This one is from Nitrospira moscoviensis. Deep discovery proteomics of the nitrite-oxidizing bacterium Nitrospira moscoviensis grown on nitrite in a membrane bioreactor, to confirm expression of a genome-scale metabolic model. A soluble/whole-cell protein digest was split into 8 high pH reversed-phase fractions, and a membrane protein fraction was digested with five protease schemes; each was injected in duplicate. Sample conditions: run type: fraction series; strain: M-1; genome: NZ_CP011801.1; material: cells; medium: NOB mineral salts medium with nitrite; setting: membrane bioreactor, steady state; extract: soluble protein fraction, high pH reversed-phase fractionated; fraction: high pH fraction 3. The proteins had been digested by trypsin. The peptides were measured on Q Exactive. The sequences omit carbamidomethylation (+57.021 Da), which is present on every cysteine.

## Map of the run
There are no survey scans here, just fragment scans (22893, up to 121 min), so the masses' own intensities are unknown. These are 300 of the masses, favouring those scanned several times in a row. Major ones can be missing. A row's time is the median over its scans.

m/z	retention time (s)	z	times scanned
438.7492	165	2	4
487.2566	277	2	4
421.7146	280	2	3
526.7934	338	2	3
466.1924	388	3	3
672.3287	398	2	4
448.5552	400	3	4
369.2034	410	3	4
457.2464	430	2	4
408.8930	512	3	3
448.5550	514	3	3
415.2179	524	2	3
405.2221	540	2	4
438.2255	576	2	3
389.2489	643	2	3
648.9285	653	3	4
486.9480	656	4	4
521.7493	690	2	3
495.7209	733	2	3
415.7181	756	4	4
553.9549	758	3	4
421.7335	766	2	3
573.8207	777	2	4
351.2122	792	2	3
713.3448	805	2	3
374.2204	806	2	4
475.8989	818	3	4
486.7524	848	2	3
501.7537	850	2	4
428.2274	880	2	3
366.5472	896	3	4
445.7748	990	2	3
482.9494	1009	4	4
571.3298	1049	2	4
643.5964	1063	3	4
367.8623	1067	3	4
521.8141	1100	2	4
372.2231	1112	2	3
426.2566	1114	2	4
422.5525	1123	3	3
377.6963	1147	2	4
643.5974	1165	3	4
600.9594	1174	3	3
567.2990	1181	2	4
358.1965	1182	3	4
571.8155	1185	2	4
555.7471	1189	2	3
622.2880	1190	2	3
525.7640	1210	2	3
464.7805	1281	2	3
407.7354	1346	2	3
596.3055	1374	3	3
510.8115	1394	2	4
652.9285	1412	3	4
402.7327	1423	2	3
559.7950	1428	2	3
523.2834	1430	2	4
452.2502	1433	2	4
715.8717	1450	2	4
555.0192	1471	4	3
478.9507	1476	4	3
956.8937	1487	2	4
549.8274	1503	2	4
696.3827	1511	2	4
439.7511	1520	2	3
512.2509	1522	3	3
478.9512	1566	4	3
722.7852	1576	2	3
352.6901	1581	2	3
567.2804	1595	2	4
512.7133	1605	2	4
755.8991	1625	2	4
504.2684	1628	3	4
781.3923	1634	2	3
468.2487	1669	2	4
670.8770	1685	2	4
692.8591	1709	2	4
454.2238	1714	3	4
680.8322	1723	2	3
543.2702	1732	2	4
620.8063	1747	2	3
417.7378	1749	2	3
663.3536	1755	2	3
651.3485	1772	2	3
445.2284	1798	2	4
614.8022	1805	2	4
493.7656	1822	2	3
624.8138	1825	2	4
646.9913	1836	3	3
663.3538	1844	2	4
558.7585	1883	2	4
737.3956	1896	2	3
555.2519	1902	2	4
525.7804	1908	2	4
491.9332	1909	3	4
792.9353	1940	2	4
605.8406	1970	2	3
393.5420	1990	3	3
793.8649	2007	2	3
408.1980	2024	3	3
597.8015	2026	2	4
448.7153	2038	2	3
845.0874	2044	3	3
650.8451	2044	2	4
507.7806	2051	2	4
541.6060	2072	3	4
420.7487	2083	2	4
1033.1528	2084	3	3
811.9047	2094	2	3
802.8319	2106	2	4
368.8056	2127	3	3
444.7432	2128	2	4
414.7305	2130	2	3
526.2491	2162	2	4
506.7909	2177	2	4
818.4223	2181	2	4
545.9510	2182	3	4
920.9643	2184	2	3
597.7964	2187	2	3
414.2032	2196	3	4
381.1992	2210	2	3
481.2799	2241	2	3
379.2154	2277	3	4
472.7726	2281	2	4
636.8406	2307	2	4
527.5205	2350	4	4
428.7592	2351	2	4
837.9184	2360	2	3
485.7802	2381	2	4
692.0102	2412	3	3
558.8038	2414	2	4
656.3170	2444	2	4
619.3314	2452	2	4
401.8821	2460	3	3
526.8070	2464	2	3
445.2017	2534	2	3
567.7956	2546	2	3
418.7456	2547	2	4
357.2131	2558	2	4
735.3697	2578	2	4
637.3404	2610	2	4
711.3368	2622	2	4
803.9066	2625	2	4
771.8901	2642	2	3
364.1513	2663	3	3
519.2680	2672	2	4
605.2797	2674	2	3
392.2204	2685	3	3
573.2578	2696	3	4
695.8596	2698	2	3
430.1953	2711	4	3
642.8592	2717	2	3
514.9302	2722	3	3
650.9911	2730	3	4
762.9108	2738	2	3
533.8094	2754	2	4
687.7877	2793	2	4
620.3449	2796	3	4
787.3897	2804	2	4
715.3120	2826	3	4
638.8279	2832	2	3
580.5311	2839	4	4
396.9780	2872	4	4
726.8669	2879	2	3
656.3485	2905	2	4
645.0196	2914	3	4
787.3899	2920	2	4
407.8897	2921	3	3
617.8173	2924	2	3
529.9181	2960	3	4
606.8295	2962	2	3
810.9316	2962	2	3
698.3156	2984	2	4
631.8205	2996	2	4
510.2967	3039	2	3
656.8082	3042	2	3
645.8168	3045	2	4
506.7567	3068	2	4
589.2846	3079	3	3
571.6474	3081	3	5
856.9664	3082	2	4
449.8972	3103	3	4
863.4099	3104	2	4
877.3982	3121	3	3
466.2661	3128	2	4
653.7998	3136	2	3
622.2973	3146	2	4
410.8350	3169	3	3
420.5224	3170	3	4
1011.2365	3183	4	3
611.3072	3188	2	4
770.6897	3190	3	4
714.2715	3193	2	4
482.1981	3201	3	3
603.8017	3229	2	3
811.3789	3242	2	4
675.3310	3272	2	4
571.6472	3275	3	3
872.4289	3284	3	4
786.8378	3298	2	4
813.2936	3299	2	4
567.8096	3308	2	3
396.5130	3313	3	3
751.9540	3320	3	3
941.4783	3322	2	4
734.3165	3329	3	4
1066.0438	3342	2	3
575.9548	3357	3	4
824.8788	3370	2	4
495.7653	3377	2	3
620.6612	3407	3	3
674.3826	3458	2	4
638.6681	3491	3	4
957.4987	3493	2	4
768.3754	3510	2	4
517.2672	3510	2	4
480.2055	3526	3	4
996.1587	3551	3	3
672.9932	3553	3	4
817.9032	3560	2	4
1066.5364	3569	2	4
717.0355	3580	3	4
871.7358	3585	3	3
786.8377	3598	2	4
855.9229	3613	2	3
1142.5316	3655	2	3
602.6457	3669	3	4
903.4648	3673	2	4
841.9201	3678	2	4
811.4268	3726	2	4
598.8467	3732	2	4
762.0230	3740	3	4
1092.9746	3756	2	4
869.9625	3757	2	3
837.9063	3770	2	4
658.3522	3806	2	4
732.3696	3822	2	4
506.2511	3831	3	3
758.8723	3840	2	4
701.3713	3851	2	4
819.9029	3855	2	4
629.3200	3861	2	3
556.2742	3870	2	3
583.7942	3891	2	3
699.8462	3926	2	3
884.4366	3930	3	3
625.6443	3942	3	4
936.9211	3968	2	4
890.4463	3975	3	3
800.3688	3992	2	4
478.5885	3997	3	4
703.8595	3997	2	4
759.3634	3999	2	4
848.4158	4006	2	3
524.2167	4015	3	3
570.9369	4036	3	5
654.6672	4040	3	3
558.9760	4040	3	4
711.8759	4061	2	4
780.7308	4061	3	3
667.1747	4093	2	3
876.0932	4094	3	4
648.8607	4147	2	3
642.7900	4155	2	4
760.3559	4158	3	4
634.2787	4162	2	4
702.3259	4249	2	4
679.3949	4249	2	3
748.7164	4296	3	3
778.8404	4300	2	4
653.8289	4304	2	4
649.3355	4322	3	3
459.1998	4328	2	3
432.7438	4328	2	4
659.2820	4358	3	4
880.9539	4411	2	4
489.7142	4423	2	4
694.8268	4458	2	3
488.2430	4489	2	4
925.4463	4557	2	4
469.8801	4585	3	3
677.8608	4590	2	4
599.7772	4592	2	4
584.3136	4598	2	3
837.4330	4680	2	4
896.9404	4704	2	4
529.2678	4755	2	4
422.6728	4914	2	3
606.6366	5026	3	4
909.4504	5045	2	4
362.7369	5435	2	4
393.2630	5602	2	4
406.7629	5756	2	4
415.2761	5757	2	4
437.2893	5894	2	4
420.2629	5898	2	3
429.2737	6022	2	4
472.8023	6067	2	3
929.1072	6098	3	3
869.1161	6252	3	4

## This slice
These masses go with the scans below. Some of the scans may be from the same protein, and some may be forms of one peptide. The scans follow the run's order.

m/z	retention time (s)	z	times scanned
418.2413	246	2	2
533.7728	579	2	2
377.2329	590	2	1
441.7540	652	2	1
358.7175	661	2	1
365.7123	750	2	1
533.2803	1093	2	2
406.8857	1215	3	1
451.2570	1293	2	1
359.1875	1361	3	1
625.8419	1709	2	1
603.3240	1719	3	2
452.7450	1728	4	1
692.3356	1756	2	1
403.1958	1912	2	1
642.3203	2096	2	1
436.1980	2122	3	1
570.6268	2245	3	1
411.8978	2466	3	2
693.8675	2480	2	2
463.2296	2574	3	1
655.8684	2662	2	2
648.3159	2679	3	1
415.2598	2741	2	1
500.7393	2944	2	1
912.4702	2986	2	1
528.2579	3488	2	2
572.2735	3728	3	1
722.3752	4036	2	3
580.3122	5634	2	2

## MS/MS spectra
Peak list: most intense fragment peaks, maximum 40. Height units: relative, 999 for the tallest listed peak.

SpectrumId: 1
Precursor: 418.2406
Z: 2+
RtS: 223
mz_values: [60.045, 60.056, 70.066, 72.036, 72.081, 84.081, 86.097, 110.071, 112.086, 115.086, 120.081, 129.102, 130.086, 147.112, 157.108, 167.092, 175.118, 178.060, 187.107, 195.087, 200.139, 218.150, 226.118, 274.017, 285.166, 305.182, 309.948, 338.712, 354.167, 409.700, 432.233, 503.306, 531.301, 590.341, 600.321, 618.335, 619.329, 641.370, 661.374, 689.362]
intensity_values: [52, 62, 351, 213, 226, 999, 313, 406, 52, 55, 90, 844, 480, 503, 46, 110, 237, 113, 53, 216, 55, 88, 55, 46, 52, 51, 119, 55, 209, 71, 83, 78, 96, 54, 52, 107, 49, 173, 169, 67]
Possible identities:
  RQFVSAK (0.99)
Source protein: histidine kinase (NITMOv2_4074, A0A0K2GHM6)
Peak annotations: [(60.045, "imm S"), (72.081, "imm V"), (84.081, "imm K-NH3"), (112.086, "imm R-NH3"), (120.081, "imm F"), (129.102, "y1-H2O"), (130.086, "y1-NH3"), (147.112, "y1"), (200.139, "y2-H2O"), (218.150, "y2"), (285.166, "b2"), (305.182, "y3"), (432.233, "b3"), (503.306, "a4"), (531.301, "b4"), (590.341, "a5"), (600.321, "b5-H2O"), (618.335, "b5")]

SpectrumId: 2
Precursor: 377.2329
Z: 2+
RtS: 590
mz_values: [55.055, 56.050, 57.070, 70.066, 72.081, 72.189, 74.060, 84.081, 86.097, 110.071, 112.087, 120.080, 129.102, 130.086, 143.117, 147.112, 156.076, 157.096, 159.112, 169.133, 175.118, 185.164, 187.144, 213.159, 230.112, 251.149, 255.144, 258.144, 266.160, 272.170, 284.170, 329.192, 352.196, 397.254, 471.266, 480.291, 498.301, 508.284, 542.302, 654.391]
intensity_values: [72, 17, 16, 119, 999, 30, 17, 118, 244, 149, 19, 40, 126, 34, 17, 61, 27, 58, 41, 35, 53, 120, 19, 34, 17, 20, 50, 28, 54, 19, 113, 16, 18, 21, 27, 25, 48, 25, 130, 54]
Possible identities:
  VGVTLHK (0.99)
Source protein: Peptide chain release factor 1 (prfA, A0A0K2G8F6)
Peak annotations: [(72.081, "imm V"), (74.060, "imm T"), (84.081, "imm K-NH3"), (86.097, "imm L/I"), (110.071, "imm H"), (129.102, "a2"), (130.086, "y1-NH3"), (147.112, "y1"), (157.096, "b2"), (251.149, "int. LH"), (258.144, "int. GVT"), (266.160, "y2-H2O"), (284.170, "y2"), (352.196, "int. TLH"), (397.254, "y3"), (480.291, "y4-H2O"), (498.301, "y4"), (654.391, "y6")]

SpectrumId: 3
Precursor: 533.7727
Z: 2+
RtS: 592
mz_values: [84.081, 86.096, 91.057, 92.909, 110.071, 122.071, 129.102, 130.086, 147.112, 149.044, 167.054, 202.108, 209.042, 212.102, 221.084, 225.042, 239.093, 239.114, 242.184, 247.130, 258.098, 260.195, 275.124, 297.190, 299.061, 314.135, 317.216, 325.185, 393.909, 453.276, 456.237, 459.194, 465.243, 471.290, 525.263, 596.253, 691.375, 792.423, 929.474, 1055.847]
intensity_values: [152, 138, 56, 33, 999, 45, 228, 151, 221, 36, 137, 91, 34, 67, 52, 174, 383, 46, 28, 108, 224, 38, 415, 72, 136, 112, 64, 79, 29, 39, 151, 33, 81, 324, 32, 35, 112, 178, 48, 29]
Possible identities:
  HHTGYPGGLK (0.99)
Source protein: Large ribosomal subunit protein uL13 (rplM, A0A0K2GC42)
Peak annotations: [(84.081, "imm K-NH3"), (86.096, "imm L/I"), (110.071, "imm H"), (129.102, "y1-H2O"), (130.086, "y1-NH3"), (147.112, "y1"), (212.102, "int. PGG"), (239.114, "int. HT"), (242.184, "y2-H2O"), (247.130, "a2"), (260.195, "y2"), (275.124, "b2"), (317.216, "y3"), (325.185, "int. PGGL"), (456.237, "y9-H2O 2+"), (459.194, "int. HTGY"), (465.243, "y9 2+"), (471.290, "y5"), (525.263, "parent-NH3 2+"), (596.253, "b5"), (691.375, "y7"), (792.423, "y8"), (929.474, "y9")]

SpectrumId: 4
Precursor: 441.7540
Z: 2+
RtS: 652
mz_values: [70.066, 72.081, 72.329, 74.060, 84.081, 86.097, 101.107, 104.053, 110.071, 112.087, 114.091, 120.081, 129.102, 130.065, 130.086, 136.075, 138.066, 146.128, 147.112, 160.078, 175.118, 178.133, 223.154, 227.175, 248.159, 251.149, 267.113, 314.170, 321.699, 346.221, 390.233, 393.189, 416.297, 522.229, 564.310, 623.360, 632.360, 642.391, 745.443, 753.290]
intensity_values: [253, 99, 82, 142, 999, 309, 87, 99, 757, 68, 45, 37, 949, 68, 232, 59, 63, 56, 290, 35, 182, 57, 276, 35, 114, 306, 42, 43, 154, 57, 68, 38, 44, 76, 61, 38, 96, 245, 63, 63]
Possible identities:
  HLLEAATK (0.99)
Source protein: Probable replication restart protein PriA (priA, A0A0K2G6Q3)
Peak annotations: [(74.060, "imm T"), (84.081, "imm K-NH3"), (86.097, "imm L/I"), (101.107, "imm K"), (110.071, "imm H"), (129.102, "y1-H2O"), (130.086, "y1-NH3"), (147.112, "y1"), (223.154, "a2"), (248.159, "y2"), (251.149, "b2"), (314.170, "int. LEA"), (346.221, "b3-H2O"), (390.233, "y4"), (564.310, "b5"), (632.360, "y6"), (745.443, "y7")]

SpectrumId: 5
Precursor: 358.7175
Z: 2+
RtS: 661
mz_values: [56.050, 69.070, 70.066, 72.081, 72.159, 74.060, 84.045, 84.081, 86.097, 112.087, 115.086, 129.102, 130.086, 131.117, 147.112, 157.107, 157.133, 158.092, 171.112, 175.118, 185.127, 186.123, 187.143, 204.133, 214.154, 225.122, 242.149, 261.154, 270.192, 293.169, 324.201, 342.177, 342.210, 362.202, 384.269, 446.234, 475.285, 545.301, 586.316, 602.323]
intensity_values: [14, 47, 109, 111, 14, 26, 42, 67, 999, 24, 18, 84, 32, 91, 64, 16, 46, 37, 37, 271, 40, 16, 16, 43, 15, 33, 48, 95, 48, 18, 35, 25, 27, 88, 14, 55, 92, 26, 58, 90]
Possible identities:
  IQLTGGK (0.99)
Source protein: Large ribosomal subunit protein uL13 (rplM, A0A0K2GC42)
Peak annotations: [(74.060, "imm T"), (84.045, "imm Q-NH3"), (84.081, "imm K-NH3"), (86.097, "imm L/I"), (129.102, "y1-H2O"), (130.086, "y1-NH3"), (147.112, "y1"), (186.123, "y2-H2O"), (204.133, "y2"), (214.154, "a2"), (225.122, "b2-NH3"), (242.149, "b2"), (261.154, "y3"), (293.169, "y6-H2O 2+"), (362.202, "y4"), (475.285, "y5"), (586.316, "y6-NH3")]

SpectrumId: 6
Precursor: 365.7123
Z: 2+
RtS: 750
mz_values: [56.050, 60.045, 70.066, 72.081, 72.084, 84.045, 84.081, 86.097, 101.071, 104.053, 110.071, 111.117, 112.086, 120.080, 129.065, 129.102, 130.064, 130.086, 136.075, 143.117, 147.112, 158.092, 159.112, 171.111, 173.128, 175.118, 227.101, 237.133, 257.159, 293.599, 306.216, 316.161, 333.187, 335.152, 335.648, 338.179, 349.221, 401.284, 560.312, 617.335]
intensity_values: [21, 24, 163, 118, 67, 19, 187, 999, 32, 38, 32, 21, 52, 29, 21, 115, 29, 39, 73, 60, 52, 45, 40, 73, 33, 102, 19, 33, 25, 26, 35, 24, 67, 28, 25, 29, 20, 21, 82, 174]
Possible identities:
  LGGGIGTR (0.98)
Source protein: GTPase HflX (hflX, A0A0K2GCC3)
Peak annotations: [(86.097, "imm L/I"), (112.086, "imm R-NH3"), (143.117, "a2"), (158.092, "y1-NH3"), (171.111, "b2"), (175.118, "y1"), (316.161, "y3-NH3"), (333.187, "y3"), (560.312, "y6"), (617.335, "y7")]

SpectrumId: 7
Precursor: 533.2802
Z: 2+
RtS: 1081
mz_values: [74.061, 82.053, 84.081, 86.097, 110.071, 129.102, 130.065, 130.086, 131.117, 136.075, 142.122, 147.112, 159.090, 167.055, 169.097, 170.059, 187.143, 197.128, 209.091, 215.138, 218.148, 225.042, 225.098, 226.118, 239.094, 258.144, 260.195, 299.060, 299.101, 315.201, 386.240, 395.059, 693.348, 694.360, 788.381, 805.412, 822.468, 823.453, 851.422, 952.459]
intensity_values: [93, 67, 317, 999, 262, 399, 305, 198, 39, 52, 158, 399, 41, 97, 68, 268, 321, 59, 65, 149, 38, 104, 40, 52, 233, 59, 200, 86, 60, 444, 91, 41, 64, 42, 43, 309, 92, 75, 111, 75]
Possible identities:
  ITGTGSYAPAK (0.99)
Source protein: Beta-ketoacyl-[acyl-carrier-protein] synthase III (fabH, A0A0K2G811)
Peak annotations: [(74.061, "imm T"), (84.081, "imm K-NH3"), (86.097, "imm L/I"), (129.102, "y1-H2O"), (130.086, "y1-NH3"), (136.075, "imm Y"), (147.112, "y1"), (169.097, "int. AP"), (187.143, "a2"), (197.128, "b2-H2O"), (215.138, "b2"), (218.148, "y2"), (315.201, "y3"), (386.240, "y4"), (693.348, "y7"), (851.422, "y9"), (952.459, "y10")]

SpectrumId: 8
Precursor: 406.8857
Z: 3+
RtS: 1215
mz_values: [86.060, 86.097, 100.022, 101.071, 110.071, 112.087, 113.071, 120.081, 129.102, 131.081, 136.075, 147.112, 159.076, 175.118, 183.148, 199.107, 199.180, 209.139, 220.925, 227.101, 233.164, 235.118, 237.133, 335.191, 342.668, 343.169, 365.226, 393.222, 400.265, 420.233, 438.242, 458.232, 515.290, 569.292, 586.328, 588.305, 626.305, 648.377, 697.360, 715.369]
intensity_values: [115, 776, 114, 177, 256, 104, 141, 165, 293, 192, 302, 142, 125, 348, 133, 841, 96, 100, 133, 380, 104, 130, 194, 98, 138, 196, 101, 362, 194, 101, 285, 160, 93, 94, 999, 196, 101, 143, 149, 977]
Possible identities:
  HVGVVTGYASTK (0.99)
Source protein: histidine kinase (NITMOv2_4074, A0A0K2GHM6)
Peak annotations: [(110.071, "imm H"), (129.102, "y1-H2O"), (136.075, "imm Y"), (147.112, "y1"), (209.139, "a2"), (237.133, "b2"), (335.191, "y3"), (365.226, "a4"), (393.222, "b4"), (569.292, "y5"), (626.305, "y6")]

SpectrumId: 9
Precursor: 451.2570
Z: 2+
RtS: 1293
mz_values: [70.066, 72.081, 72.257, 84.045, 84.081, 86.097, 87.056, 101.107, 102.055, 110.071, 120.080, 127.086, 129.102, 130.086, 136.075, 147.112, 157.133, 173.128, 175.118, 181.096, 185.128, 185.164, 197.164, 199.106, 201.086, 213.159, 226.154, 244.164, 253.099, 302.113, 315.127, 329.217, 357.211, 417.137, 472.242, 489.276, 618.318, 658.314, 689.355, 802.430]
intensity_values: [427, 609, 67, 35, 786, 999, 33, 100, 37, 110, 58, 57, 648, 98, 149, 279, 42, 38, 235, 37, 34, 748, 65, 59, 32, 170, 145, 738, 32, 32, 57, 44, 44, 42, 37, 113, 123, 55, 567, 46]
Possible identities:
  VIAENLSR (0.99)
Source protein: ABC-type transport auxiliary lipoprotein component domain-containing protein (NITMOv2_0079, A0A0K2G6C7)
Peak annotations: [(72.081, "imm V"), (84.045, "imm E-H2O"), (86.097, "imm L/I"), (87.056, "imm N"), (102.055, "imm E"), (157.133, "int. IA-CO"), (175.118, "y1"), (185.128, "int. IA"), (185.164, "a2"), (201.086, "int. AE"), (213.159, "b2"), (315.127, "int. AEN"), (489.276, "y4"), (618.318, "y5"), (689.355, "y6")]

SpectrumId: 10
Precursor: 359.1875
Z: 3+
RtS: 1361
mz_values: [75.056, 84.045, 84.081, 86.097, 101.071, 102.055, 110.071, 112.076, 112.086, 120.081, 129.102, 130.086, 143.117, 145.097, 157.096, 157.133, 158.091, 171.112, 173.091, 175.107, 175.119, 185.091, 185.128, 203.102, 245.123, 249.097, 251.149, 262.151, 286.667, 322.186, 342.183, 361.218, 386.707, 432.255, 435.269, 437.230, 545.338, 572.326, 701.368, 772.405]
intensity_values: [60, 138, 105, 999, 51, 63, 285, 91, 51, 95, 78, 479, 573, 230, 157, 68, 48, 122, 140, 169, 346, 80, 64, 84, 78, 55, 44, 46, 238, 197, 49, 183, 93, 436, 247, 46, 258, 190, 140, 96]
Possible identities:
  TTTAEHLFR (0.99)
Source protein: Large ribosomal subunit protein uL13 (rplM, A0A0K2GC42)
Peak annotations: [(84.045, "imm E-H2O"), (86.097, "imm L/I"), (102.055, "imm E"), (110.071, "imm H"), (112.086, "imm R-NH3"), (120.081, "imm F"), (145.097, "int. TA-CO"), (158.091, "y1-NH3"), (173.091, "int. TA"), (175.107, "a2"), (175.119, "y1"), (185.091, "b2-H2O"), (203.102, "b2"), (251.149, "int. HL"), (286.667, "y4 2+"), (322.186, "y2"), (342.183, "y5-H2O 2+"), (386.707, "y6 2+"), (435.269, "y3"), (437.230, "y7 2+"), (572.326, "y4"), (701.368, "y5"), (772.405, "y6")]

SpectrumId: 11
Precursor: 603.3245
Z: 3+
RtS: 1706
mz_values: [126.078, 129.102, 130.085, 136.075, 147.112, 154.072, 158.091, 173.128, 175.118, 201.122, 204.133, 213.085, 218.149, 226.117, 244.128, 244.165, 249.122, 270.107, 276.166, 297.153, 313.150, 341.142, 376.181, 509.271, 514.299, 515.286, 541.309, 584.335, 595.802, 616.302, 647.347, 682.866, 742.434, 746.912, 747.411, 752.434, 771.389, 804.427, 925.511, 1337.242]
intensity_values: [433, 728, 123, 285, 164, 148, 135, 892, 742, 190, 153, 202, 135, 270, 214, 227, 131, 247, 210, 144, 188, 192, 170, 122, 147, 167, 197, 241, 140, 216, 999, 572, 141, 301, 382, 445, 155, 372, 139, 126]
Possible identities:
  SLDKAPDRPIVPESQR (0.99)
Source protein: D-glycero-beta-D-manno-heptose 1-phosphate adenylyltransferase (rfaEb, A0A0K2GK64)
Peak annotations: [(158.091, "y1-NH3"), (173.128, "a2"), (175.118, "y1"), (201.122, "b2"), (213.085, "int. PD"), (244.128, "int. DK"), (515.286, "b5"), (541.309, "y9 2+"), (616.302, "y5"), (647.347, "y11 2+"), (682.866, "y12 2+"), (746.912, "y13 2+"), (747.411, "y13 2+ isotope"), (804.427, "y14 2+"), (925.511, "y8")]

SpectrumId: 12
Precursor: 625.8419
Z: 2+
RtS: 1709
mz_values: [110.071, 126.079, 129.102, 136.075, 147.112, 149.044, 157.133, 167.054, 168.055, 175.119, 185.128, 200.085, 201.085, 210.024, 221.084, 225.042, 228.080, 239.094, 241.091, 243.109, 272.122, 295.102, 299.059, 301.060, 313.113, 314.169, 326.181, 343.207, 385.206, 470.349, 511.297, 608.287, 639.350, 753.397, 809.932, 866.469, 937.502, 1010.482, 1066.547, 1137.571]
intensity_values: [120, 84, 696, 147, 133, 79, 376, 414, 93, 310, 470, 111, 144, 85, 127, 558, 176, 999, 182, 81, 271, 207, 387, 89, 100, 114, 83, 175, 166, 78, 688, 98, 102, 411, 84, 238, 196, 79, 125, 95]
Possible identities:
  IAEALNQPAPAR (0.99)
Source protein: Probable replication restart protein PriA (priA, A0A0K2G6Q3)
Peak annotations: [(157.133, "a2"), (175.119, "y1"), (185.128, "b2"), (272.122, "int. AEA"), (314.169, "b3"), (326.181, "y3-NH3"), (343.207, "y3"), (385.206, "b4"), (511.297, "y5"), (639.350, "y6"), (753.397, "y7")]

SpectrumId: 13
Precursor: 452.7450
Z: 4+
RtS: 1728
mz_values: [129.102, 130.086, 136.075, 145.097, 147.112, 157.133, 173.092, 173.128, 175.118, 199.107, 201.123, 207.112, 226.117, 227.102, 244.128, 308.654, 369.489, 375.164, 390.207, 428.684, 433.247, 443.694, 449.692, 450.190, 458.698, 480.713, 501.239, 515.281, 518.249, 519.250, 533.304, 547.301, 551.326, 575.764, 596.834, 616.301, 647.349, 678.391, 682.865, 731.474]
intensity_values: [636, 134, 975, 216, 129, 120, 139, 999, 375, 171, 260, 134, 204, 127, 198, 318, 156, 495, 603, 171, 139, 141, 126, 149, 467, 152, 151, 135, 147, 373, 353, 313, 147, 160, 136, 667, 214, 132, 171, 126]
Same neutral mass as scan 11, at another charge and at about the same time. The peaks in common include that scan's b2, b5, y1, y5, y11 2+ and y12 2+.
Possible identities:
  SLDKAPDRPIVPESQR (0.99)
Source protein: D-glycero-beta-D-manno-heptose 1-phosphate adenylyltransferase (rfaEb, A0A0K2GK64)
Peak annotations: [(173.128, "a2"), (175.118, "y1"), (199.107, "int. PE-CO"), (201.123, "b2"), (227.102, "int. PE"), (244.128, "int. DK"), (308.654, "y5 2+"), (390.207, "y3"), (501.239, "y4-H2O"), (515.281, "b5"), (519.250, "y4"), (547.301, "b10 2+"), (596.834, "b11 2+"), (616.301, "y5"), (647.349, "y11 2+"), (678.391, "int. PDRPIV"), (682.865, "y12 2+")]

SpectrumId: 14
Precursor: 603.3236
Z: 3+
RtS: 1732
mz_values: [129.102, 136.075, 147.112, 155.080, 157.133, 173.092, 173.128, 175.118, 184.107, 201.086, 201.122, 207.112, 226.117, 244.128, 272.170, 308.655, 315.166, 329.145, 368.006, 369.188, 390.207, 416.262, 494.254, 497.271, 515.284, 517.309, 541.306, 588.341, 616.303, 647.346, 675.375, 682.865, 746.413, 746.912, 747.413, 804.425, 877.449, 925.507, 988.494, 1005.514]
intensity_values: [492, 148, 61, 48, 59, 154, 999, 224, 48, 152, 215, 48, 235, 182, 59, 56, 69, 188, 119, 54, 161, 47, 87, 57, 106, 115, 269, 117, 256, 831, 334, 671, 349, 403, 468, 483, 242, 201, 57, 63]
The same neutral mass as scan 13, at another charge and at about the same time. Recurring here: scan 13's b2, b5, y1, y3, y5, y5 2+, y11 2+ and y12 2+.
Possible identities:
  SLDKAPDRPIVPESQR (0.99)
Source protein: D-glycero-beta-D-manno-heptose 1-phosphate adenylyltransferase (rfaEb, A0A0K2GK64)
Peak annotations: [(173.128, "a2"), (175.118, "y1"), (201.122, "b2"), (244.128, "int. DK"), (308.655, "y5 2+"), (315.166, "int. DKA"), (369.188, "int. PDR"), (390.207, "y3"), (497.271, "b5-H2O"), (515.284, "b5"), (541.306, "y9 2+"), (616.303, "y5"), (647.346, "y11 2+"), (682.865, "y12 2+"), (746.912, "y13 2+"), (747.413, "y13 2+ isotope"), (804.425, "y14 2+"), (925.507, "y8")]
Further peaks fit a co-eluting peptide: AEQMASATAGLR/2 at m/z 603.30, with b2 201.086, b3 329.145, y4 416.262, y5 517.309, y6 588.341, y7 675.375, y8 746.413, y9 877.449, y10 1005.514

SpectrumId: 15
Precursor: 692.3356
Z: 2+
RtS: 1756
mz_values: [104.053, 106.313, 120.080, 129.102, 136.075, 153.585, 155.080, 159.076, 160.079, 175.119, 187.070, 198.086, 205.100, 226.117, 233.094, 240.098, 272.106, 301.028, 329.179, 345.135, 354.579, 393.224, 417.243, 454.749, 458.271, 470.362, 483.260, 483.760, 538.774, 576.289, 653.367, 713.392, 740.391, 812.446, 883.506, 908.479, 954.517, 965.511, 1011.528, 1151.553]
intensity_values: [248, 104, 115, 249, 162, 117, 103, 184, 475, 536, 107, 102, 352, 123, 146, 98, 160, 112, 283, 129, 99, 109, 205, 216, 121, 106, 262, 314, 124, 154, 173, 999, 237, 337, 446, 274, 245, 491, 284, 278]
Possible identities:
  MTGEGPASHVLER (0.99)
Source protein: RDD domain-containing protein (NITMOv2_0867, A0A0K2G9M6)
Peak annotations: [(104.053, "imm M"), (175.119, "y1"), (205.100, "a2"), (226.117, "int. GPA"), (233.094, "b2"), (272.106, "b3-H2O"), (417.243, "y3"), (454.749, "y8 2+"), (483.260, "y9 2+"), (483.760, "y9 2+ isotope"), (538.774, "y10-H2O 2+"), (576.289, "y11 2+"), (653.367, "y5"), (740.391, "y6"), (908.479, "y8"), (965.511, "y9"), (1151.553, "y11")]

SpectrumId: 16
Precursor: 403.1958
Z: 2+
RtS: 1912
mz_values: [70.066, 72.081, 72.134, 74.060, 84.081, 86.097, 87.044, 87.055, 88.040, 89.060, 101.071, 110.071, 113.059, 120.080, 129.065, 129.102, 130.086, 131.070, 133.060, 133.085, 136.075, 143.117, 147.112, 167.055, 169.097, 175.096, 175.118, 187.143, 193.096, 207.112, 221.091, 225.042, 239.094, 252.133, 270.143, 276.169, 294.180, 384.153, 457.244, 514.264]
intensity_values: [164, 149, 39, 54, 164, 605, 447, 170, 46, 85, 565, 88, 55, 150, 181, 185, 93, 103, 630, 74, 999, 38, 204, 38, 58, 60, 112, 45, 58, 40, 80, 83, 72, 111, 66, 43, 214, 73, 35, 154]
Possible identities:
  GAYGYFK (0.99)
Source protein: Peptide chain release factor 1 (prfA, A0A0K2G8F6)
Peak annotations: [(84.081, "imm K-NH3"), (101.071, "a2"), (120.080, "imm F"), (129.065, "b2"), (129.102, "y1-H2O"), (130.086, "y1-NH3"), (136.075, "imm Y"), (147.112, "y1"), (276.169, "y2-H2O"), (294.180, "y2"), (384.153, "int. YGY"), (457.244, "y3"), (514.264, "y4")]

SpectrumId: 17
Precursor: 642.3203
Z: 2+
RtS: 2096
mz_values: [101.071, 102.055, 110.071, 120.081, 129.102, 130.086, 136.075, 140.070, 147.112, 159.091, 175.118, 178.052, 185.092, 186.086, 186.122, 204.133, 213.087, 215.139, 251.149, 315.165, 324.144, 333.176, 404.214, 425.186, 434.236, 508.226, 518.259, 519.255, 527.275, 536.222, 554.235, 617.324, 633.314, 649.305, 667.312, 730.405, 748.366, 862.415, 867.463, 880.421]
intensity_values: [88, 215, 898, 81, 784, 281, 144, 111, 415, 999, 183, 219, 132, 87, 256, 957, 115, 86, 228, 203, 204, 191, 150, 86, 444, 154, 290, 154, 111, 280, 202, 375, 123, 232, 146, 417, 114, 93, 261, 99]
Possible identities:
  ETWHLVNAEGK (0.99)
Source protein: Large ribosomal subunit protein uL13 (rplM, A0A0K2GC42)
Peak annotations: [(102.055, "a1"), (110.071, "imm H"), (129.102, "y1-H2O"), (130.086, "y1-NH3"), (147.112, "y1"), (159.091, "imm W"), (186.086, "int. NA"), (186.122, "y2-H2O"), (204.133, "y2"), (213.087, "b2-H2O"), (251.149, "int. HL"), (315.165, "y3-H2O"), (324.144, "int. WH"), (333.176, "y3"), (404.214, "y4"), (434.236, "y8 2+"), (518.259, "y5"), (527.275, "y9 2+"), (536.222, "b4-H2O"), (554.235, "b4"), (617.324, "y6"), (633.314, "parent-H2O 2+"), (649.305, "b5-H2O"), (667.312, "b5"), (730.405, "y7"), (748.366, "b6-H2O"), (862.415, "b7-H2O"), (867.463, "y8"), (880.421, "b7")]

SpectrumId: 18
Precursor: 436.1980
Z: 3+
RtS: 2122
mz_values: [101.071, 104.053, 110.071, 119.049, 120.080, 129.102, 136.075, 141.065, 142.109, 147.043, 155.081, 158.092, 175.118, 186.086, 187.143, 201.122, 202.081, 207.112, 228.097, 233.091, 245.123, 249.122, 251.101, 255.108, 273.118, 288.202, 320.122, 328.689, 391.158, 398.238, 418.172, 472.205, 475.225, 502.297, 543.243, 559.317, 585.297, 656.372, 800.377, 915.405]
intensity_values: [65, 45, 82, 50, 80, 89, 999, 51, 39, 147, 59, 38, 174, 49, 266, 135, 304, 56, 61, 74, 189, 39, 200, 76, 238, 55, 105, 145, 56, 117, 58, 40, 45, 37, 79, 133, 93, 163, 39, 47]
Possible identities:
  YDIDGSIAHCR (0.99)
Source protein: Argininosuccinate lyase (argH, A0A0K2G7A4)
Peak annotations: [(110.071, "imm H"), (136.075, "imm Y"), (158.092, "y1-NH3"), (175.118, "y1"), (228.097, "y3-NH3 2+"), (251.101, "a2"), (472.205, "y3"), (543.243, "y4"), (800.377, "y7"), (915.405, "y8")]

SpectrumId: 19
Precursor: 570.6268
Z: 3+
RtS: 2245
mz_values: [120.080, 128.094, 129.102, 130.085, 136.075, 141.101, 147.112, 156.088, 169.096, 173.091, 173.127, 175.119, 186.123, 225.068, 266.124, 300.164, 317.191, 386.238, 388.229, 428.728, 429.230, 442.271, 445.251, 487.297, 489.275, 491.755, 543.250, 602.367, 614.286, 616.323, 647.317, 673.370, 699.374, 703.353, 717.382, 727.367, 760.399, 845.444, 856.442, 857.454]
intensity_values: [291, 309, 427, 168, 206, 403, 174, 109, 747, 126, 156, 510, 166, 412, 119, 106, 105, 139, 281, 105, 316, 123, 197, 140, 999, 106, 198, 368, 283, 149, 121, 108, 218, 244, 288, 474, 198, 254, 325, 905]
Possible identities:
  ARAEDALHQTEAQLR isolated at M+1 (0.99)
Source protein: histidine kinase (NITMOv2_4074, A0A0K2GHM6)
Peak annotations: [(175.119, "y1"), (487.297, "y4"), (491.755, "y8 2+"), (543.250, "b5"), (614.286, "b6"), (699.374, "y6-H2O"), (717.382, "y6"), (727.367, "b7"), (845.444, "y7")]

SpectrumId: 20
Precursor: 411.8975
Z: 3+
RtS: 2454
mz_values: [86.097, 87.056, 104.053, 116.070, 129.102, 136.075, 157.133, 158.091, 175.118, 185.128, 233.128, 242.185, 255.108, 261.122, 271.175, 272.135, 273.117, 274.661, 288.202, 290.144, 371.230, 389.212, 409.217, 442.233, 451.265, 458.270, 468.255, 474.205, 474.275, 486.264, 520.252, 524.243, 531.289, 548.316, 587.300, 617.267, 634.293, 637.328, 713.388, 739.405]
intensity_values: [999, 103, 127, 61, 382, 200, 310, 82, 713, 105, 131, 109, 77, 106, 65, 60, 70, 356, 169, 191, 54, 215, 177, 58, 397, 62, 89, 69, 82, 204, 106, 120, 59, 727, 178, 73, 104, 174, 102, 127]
Possible identities:
  LKETDVPYLR (0.98)
Source protein: Cell division ATP-binding protein FtsE (ftsE, A0A0K2GG77)
Peak annotations: [(86.097, "imm L/I"), (136.075, "imm Y"), (158.091, "y1-NH3"), (175.118, "y1"), (233.128, "int. PY-CO"), (242.185, "b2"), (261.122, "int. PY"), (271.175, "y2-NH3"), (274.661, "y4 2+"), (288.202, "y2"), (371.230, "b3"), (451.265, "y3"), (531.289, "y4-NH3"), (548.316, "y4"), (587.300, "b5")]
Further peaks fit a co-eluting peptide: DRLTINMVDR/3 at m/z 411.55, with b2 272.135, y2 290.144, y3 389.212, b4 486.264, y4 520.252, y5 634.293, b6 713.388

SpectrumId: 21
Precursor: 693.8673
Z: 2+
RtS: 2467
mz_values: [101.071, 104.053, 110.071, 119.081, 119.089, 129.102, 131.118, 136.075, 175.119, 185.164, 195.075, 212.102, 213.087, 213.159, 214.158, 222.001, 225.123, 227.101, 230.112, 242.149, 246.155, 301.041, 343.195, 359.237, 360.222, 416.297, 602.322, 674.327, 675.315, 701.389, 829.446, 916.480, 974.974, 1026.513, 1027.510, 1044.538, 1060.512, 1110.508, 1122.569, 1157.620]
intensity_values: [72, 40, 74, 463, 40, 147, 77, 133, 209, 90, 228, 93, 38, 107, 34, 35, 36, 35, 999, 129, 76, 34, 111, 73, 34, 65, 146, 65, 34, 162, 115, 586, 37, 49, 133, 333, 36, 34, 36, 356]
Possible identities:
  TQLQSQVNELAR (0.99)
Source protein: Putative Murein lipoprotein (Modular protein) (NITMOv2_2049, A0A0K2GBY7)
Peak annotations: [(101.071, "imm Q"), (175.119, "y1"), (212.102, "b2-H2O"), (213.087, "b2-NH3"), (230.112, "b2"), (242.149, "int. QL"), (246.155, "y2"), (343.195, "b3"), (359.237, "y3"), (602.322, "y5"), (701.389, "y6"), (829.446, "y7"), (916.480, "y8"), (1027.510, "y9-NH3"), (1044.538, "y9"), (1157.620, "y10")]

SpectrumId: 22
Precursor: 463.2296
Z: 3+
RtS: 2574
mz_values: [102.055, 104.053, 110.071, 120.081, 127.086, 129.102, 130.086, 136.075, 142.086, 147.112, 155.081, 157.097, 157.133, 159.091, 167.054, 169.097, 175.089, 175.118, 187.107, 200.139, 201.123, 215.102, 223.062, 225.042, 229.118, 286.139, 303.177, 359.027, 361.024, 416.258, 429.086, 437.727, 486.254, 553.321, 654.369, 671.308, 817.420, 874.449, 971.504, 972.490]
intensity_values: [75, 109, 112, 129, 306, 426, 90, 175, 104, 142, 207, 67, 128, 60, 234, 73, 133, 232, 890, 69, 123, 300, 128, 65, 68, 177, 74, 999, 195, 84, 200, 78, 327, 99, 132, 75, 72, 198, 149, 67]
Possible identities:
  DVAMPGYTHLQR (0.99)
Source protein: Argininosuccinate lyase (argH, A0A0K2G7A4)
Peak annotations: [(104.053, "imm M"), (110.071, "imm H"), (127.086, "int. PG-CO"), (136.075, "imm Y"), (155.081, "int. PG"), (175.118, "y1"), (187.107, "a2"), (215.102, "b2"), (286.139, "b3"), (303.177, "y2"), (416.258, "y3"), (437.727, "y7 2+"), (486.254, "y8 2+"), (553.321, "y4"), (654.369, "y5"), (817.420, "y6"), (874.449, "y7"), (971.504, "y8")]

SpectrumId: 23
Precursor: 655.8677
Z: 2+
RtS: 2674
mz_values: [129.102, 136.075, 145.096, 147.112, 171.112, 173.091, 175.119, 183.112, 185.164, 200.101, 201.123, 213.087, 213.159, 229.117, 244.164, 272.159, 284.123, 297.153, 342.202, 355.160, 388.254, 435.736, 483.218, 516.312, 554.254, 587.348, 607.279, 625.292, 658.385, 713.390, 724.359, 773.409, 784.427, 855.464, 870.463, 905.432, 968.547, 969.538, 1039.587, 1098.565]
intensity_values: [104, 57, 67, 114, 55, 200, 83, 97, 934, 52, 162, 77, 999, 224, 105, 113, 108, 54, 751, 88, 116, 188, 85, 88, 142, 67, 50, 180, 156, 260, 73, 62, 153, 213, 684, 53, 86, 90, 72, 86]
Possible identities:
  IVEVPDAAGAAAVK (0.99)
Source protein: UDP-N-acetylmuramoyl-tripeptide--D-alanyl-D-alanine ligase (murF, A0A0K2G873)
Peak annotations: [(129.102, "y1-H2O"), (147.112, "y1"), (171.112, "int. AV"), (185.164, "a2"), (200.101, "int. AAG"), (201.123, "int. VE-CO"), (213.087, "int. PD"), (213.159, "b2"), (229.117, "int. VE"), (284.123, "int. PDA"), (342.202, "b3"), (355.160, "int. PDAA"), (388.254, "y4"), (435.736, "y10 2+"), (483.218, "int. PDAAGA"), (516.312, "y6"), (587.348, "y7"), (658.385, "y8"), (773.409, "y9"), (870.463, "y10"), (969.538, "y11"), (1098.565, "y12")]

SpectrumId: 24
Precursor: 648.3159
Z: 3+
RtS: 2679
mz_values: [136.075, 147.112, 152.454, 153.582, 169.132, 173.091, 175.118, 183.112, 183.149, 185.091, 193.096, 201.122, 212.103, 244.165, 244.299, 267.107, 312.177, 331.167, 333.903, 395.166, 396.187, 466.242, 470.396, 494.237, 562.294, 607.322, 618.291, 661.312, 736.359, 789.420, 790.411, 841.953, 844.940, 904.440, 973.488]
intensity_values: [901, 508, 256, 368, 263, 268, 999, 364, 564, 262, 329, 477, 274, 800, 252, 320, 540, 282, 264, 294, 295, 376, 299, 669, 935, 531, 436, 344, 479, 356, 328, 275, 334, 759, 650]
Possible identities:
  HEGAVIEM(ox)GVDNLGQTTR (0.90)
Source protein: UDP-N-acetylmuramoyl-tripeptide--D-alanyl-D-alanine ligase (murF, A0A0K2G873)
Peak annotations: [(175.118, "y1"), (267.107, "b2"), (395.166, "b4"), (466.242, "a5"), (494.237, "b5"), (562.294, "y5"), (607.322, "b6"), (736.359, "b7"), (789.420, "y7"), (904.440, "y8")]

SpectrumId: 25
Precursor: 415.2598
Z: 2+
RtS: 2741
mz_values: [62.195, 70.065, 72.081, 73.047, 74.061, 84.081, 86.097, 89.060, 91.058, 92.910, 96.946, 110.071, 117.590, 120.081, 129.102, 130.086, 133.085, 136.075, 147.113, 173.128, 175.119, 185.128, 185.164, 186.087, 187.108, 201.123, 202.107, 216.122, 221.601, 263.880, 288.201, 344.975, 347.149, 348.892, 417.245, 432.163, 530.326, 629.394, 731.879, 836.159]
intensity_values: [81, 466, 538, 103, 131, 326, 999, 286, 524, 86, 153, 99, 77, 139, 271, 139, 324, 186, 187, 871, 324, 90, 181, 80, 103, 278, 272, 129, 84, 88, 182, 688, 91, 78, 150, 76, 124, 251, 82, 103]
Possible identities:
  SLVLEIR (0.99)
Source protein: Peptide chain release factor 1 (prfA, A0A0K2G8F6)
Peak annotations: [(72.081, "imm V"), (86.097, "imm L/I"), (173.128, "a2"), (175.119, "y1"), (201.123, "b2"), (288.201, "y2"), (417.245, "y3"), (530.326, "y4"), (629.394, "y5")]

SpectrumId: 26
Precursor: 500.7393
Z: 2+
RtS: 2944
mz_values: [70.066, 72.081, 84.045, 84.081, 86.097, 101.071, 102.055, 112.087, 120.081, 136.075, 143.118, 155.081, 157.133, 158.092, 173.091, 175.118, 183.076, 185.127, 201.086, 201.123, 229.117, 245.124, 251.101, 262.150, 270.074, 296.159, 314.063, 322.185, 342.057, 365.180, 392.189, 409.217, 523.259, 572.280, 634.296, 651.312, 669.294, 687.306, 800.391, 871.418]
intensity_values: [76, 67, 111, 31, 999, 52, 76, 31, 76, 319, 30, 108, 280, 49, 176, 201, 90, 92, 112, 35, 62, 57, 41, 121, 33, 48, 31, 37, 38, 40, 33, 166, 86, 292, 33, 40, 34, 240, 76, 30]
Possible identities:
  EALDYFSR (0.99)
Source protein: Metallophosphoesterase (NITMOv2_4169, A0A0K2GI66)
Peak annotations: [(84.045, "imm E-H2O"), (86.097, "imm L/I"), (102.055, "a1"), (112.087, "imm R-NH3"), (120.081, "imm F"), (136.075, "imm Y"), (157.133, "int. AL-CO"), (158.092, "y1-NH3"), (173.091, "a2"), (175.118, "y1"), (183.076, "b2-H2O"), (185.127, "int. AL"), (201.086, "b2"), (201.123, "int. LD-CO"), (229.117, "int. LD"), (245.124, "y2-NH3"), (262.150, "y2"), (296.159, "b3-H2O"), (392.189, "y3-NH3"), (409.217, "y3"), (572.280, "y4"), (669.294, "y5-H2O"), (687.306, "y5"), (800.391, "y6")]

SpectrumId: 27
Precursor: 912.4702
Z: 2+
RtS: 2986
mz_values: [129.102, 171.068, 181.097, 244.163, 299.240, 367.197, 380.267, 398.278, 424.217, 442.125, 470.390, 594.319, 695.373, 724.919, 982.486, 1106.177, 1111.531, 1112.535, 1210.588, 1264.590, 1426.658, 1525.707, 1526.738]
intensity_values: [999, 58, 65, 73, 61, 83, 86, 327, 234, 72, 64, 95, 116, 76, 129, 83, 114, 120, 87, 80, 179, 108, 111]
Possible identities:
  GLKVDTVEASETGIGGYK (0.90)
Source protein: Peptide chain release factor 1 (prfA, A0A0K2G8F6)
Peak annotations: [(129.102, "y1-H2O"), (367.197, "y3"), (380.267, "b4-H2O"), (398.278, "b4"), (424.217, "y4"), (594.319, "y6"), (695.373, "y7"), (982.486, "y10"), (1111.531, "y11"), (1112.535, "b11-NH3"), (1210.588, "y12"), (1426.658, "y14")]

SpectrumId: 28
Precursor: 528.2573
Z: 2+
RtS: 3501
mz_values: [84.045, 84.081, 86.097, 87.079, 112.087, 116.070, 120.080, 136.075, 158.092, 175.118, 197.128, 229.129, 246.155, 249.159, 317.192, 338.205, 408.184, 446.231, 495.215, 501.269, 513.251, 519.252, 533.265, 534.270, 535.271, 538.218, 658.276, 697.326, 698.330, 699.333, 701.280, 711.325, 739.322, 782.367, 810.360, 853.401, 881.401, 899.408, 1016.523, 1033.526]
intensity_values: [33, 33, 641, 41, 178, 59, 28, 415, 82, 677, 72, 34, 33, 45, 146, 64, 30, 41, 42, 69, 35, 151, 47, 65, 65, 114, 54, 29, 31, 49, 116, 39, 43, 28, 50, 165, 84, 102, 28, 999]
Possible identities: no peptide assigned

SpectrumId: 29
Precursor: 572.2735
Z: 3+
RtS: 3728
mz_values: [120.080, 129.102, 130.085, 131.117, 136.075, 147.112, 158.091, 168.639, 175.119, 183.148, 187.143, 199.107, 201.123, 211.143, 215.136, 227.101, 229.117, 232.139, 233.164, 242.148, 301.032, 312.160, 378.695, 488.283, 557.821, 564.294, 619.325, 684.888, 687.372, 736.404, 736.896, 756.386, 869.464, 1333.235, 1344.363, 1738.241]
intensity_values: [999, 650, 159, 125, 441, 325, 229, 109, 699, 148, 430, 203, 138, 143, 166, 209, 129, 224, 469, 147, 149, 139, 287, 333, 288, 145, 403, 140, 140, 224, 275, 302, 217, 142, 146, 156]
Possible identities:
  FLPEDEDIHMAIER (0.90)
Source protein: Argininosuccinate lyase (argH, A0A0K2G7A4)
Peak annotations: [(120.080, "imm F"), (158.091, "y1-NH3"), (175.119, "y1"), (183.148, "int. LP-CO"), (199.107, "int. PE-CO"), (201.123, "int. DI-CO"), (211.143, "int. LP"), (227.101, "int. PE"), (229.117, "int. DI"), (233.164, "a2"), (378.695, "y6 2+"), (488.283, "y4"), (619.325, "y5"), (756.386, "y6"), (869.464, "y7")]

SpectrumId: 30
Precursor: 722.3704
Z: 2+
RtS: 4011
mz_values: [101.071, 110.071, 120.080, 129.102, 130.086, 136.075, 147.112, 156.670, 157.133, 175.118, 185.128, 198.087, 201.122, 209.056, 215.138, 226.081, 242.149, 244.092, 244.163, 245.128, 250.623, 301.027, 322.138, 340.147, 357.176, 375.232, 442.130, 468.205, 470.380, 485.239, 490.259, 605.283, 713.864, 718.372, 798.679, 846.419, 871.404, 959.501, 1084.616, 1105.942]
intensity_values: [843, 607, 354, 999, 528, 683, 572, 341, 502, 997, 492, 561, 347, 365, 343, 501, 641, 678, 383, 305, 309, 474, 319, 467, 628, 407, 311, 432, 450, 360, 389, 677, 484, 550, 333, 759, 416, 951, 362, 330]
Possible identities:
  QDLQIQLDDLSR (0.99)
Source protein: Putative Murein lipoprotein (Modular protein) (NITMOv2_2049, A0A0K2GBY7)
Peak annotations: [(101.071, "a1"), (175.118, "y1"), (201.122, "int. LS"), (226.081, "b2-H2O"), (242.149, "int. LQ"), (244.092, "b2"), (245.128, "y2-NH3"), (340.147, "b3-NH3"), (357.176, "b3"), (375.232, "y3"), (468.205, "b4-NH3"), (485.239, "b4"), (490.259, "y4"), (605.283, "y5"), (713.864, "parent-NH3 2+"), (718.372, "y6"), (846.419, "y7"), (959.501, "y8")]

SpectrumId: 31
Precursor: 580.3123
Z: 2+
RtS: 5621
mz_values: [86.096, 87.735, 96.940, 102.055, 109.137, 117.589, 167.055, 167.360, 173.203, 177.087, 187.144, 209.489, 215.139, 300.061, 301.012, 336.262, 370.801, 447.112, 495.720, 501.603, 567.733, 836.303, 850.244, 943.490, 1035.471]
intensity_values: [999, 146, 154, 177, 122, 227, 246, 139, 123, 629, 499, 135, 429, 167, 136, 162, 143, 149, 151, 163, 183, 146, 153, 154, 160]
Possible identities:
  TLLEAAAAELSA (0.60)
Source protein: Signal transduction response regulator, receiver domain (NITMOv2_0172, A0A0K2G7M4), if the peptide is right
Peak annotations: [(86.096, "imm L/I"), (102.055, "imm E"), (177.087, "y2"), (187.144, "a2"), (215.139, "b2")]

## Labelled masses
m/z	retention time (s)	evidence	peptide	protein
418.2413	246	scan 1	RQFVSAK	histidine kinase (A0A0K2GHM6)
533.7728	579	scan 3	HHTGYPGGLK	rplM
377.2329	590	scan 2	VGVTLHK	prfA
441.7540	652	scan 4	HLLEAATK	priA
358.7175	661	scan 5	IQLTGGK	rplM
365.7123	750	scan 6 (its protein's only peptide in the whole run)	LGGGIGTR	hflX (rests on one peptide)
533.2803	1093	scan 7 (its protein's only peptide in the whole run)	ITGTGSYAPAK	fabH (rests on one peptide)
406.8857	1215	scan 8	HVGVVTGYASTK	histidine kinase (A0A0K2GHM6)
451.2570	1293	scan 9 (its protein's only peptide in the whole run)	VIAENLSR	ABC-type transport auxiliary lipoprotein component domain-containing protein (A0A0K2G6C7) (rests on one peptide)
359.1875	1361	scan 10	TTTAEHLFR	rplM
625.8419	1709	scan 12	IAEALNQPAPAR	priA
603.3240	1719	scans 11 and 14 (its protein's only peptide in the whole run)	SLDKAPDRPIVPESQR	rfaEb (rests on one peptide)
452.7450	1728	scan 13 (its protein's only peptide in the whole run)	SLDKAPDRPIVPESQR	rfaEb (rests on one peptide)
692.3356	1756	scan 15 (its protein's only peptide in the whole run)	MTGEGPASHVLER	RDD domain-containing protein (A0A0K2G9M6) (rests on one peptide)
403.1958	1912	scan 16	GAYGYFK	prfA
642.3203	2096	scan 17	ETWHLVNAEGK	rplM
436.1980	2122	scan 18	YDIDGSIAHCR	argH
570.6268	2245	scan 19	ARAEDALHQTEAQLR isolated at M+1	histidine kinase (A0A0K2GHM6)
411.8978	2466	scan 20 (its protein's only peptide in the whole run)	LKETDVPYLR	ftsE (rests on one peptide)
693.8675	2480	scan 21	TQLQSQVNELAR	Putative Murein lipoprotein (Modular protein) (A0A0K2GBY7)
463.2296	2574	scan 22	DVAMPGYTHLQR	argH
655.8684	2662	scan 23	IVEVPDAAGAAAVK	murF
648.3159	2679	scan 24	HEGAVIEM(ox)GVDNLGQTTR	murF
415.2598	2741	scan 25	SLVLEIR	prfA
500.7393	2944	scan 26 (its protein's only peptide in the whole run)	EALDYFSR	Metallophosphoesterase (A0A0K2GI66) (rests on one peptide)
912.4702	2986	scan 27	GLKVDTVEASETGIGGYK	prfA
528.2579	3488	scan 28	unknown	-
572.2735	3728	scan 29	FLPEDEDIHMAIER	argH
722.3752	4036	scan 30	QDLQIQLDDLSR	Putative Murein lipoprotein (Modular protein) (A0A0K2GBY7)
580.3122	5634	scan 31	TLLEAAAAELSA (uncertain)	Signal transduction response regulator, receiver domain (A0A0K2G7M4), if the peptide is right

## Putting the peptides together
- Scans 1, 8 and 19: 3 peptides of histidine kinase (NITMOv2_4074, A0A0K2GHM6). These scans cover residues 263-274, 640-654 and 724-730 of its 1034 residues.
- Scans 2, 16, 25 and 27: 4 peptides of Peptide chain release factor 1 (prfA, A0A0K2G8F6). These scans cover residues 114-120, 147-164, 174-180 and 325-331 of its 359 residues.
- Scans 3, 5, 10 and 17: 4 peptides of Large ribosomal subunit protein uL13 (rplM, A0A0K2GC42). These scans cover residues 13-23, 62-68 and 76-94 of its 142 residues.
- Scans 4 and 12: 2 peptides of Probable replication restart protein PriA (priA, A0A0K2G6Q3). These scans cover residues 166-177 and 220-227 of its 679 residues.
- Scans 18, 22 and 29: 3 peptides of Argininosuccinate lyase (argH, A0A0K2G7A4). These scans cover residues 45-55, 89-102 and 160-171 of its 469 residues.
- Scans 21 and 30: 2 peptides of Putative Murein lipoprotein (Modular protein) (NITMOv2_2049, A0A0K2GBY7). These scans cover residues 52-63 and 66-77 of its 135 residues.
- Scans 23 and 24: 2 peptides of UDP-N-acetylmuramoyl-tripeptide--D-alanyl-D-alanine ligase (murF, A0A0K2G873). These scans cover residues 170-187 and 431-444 of its 481 residues.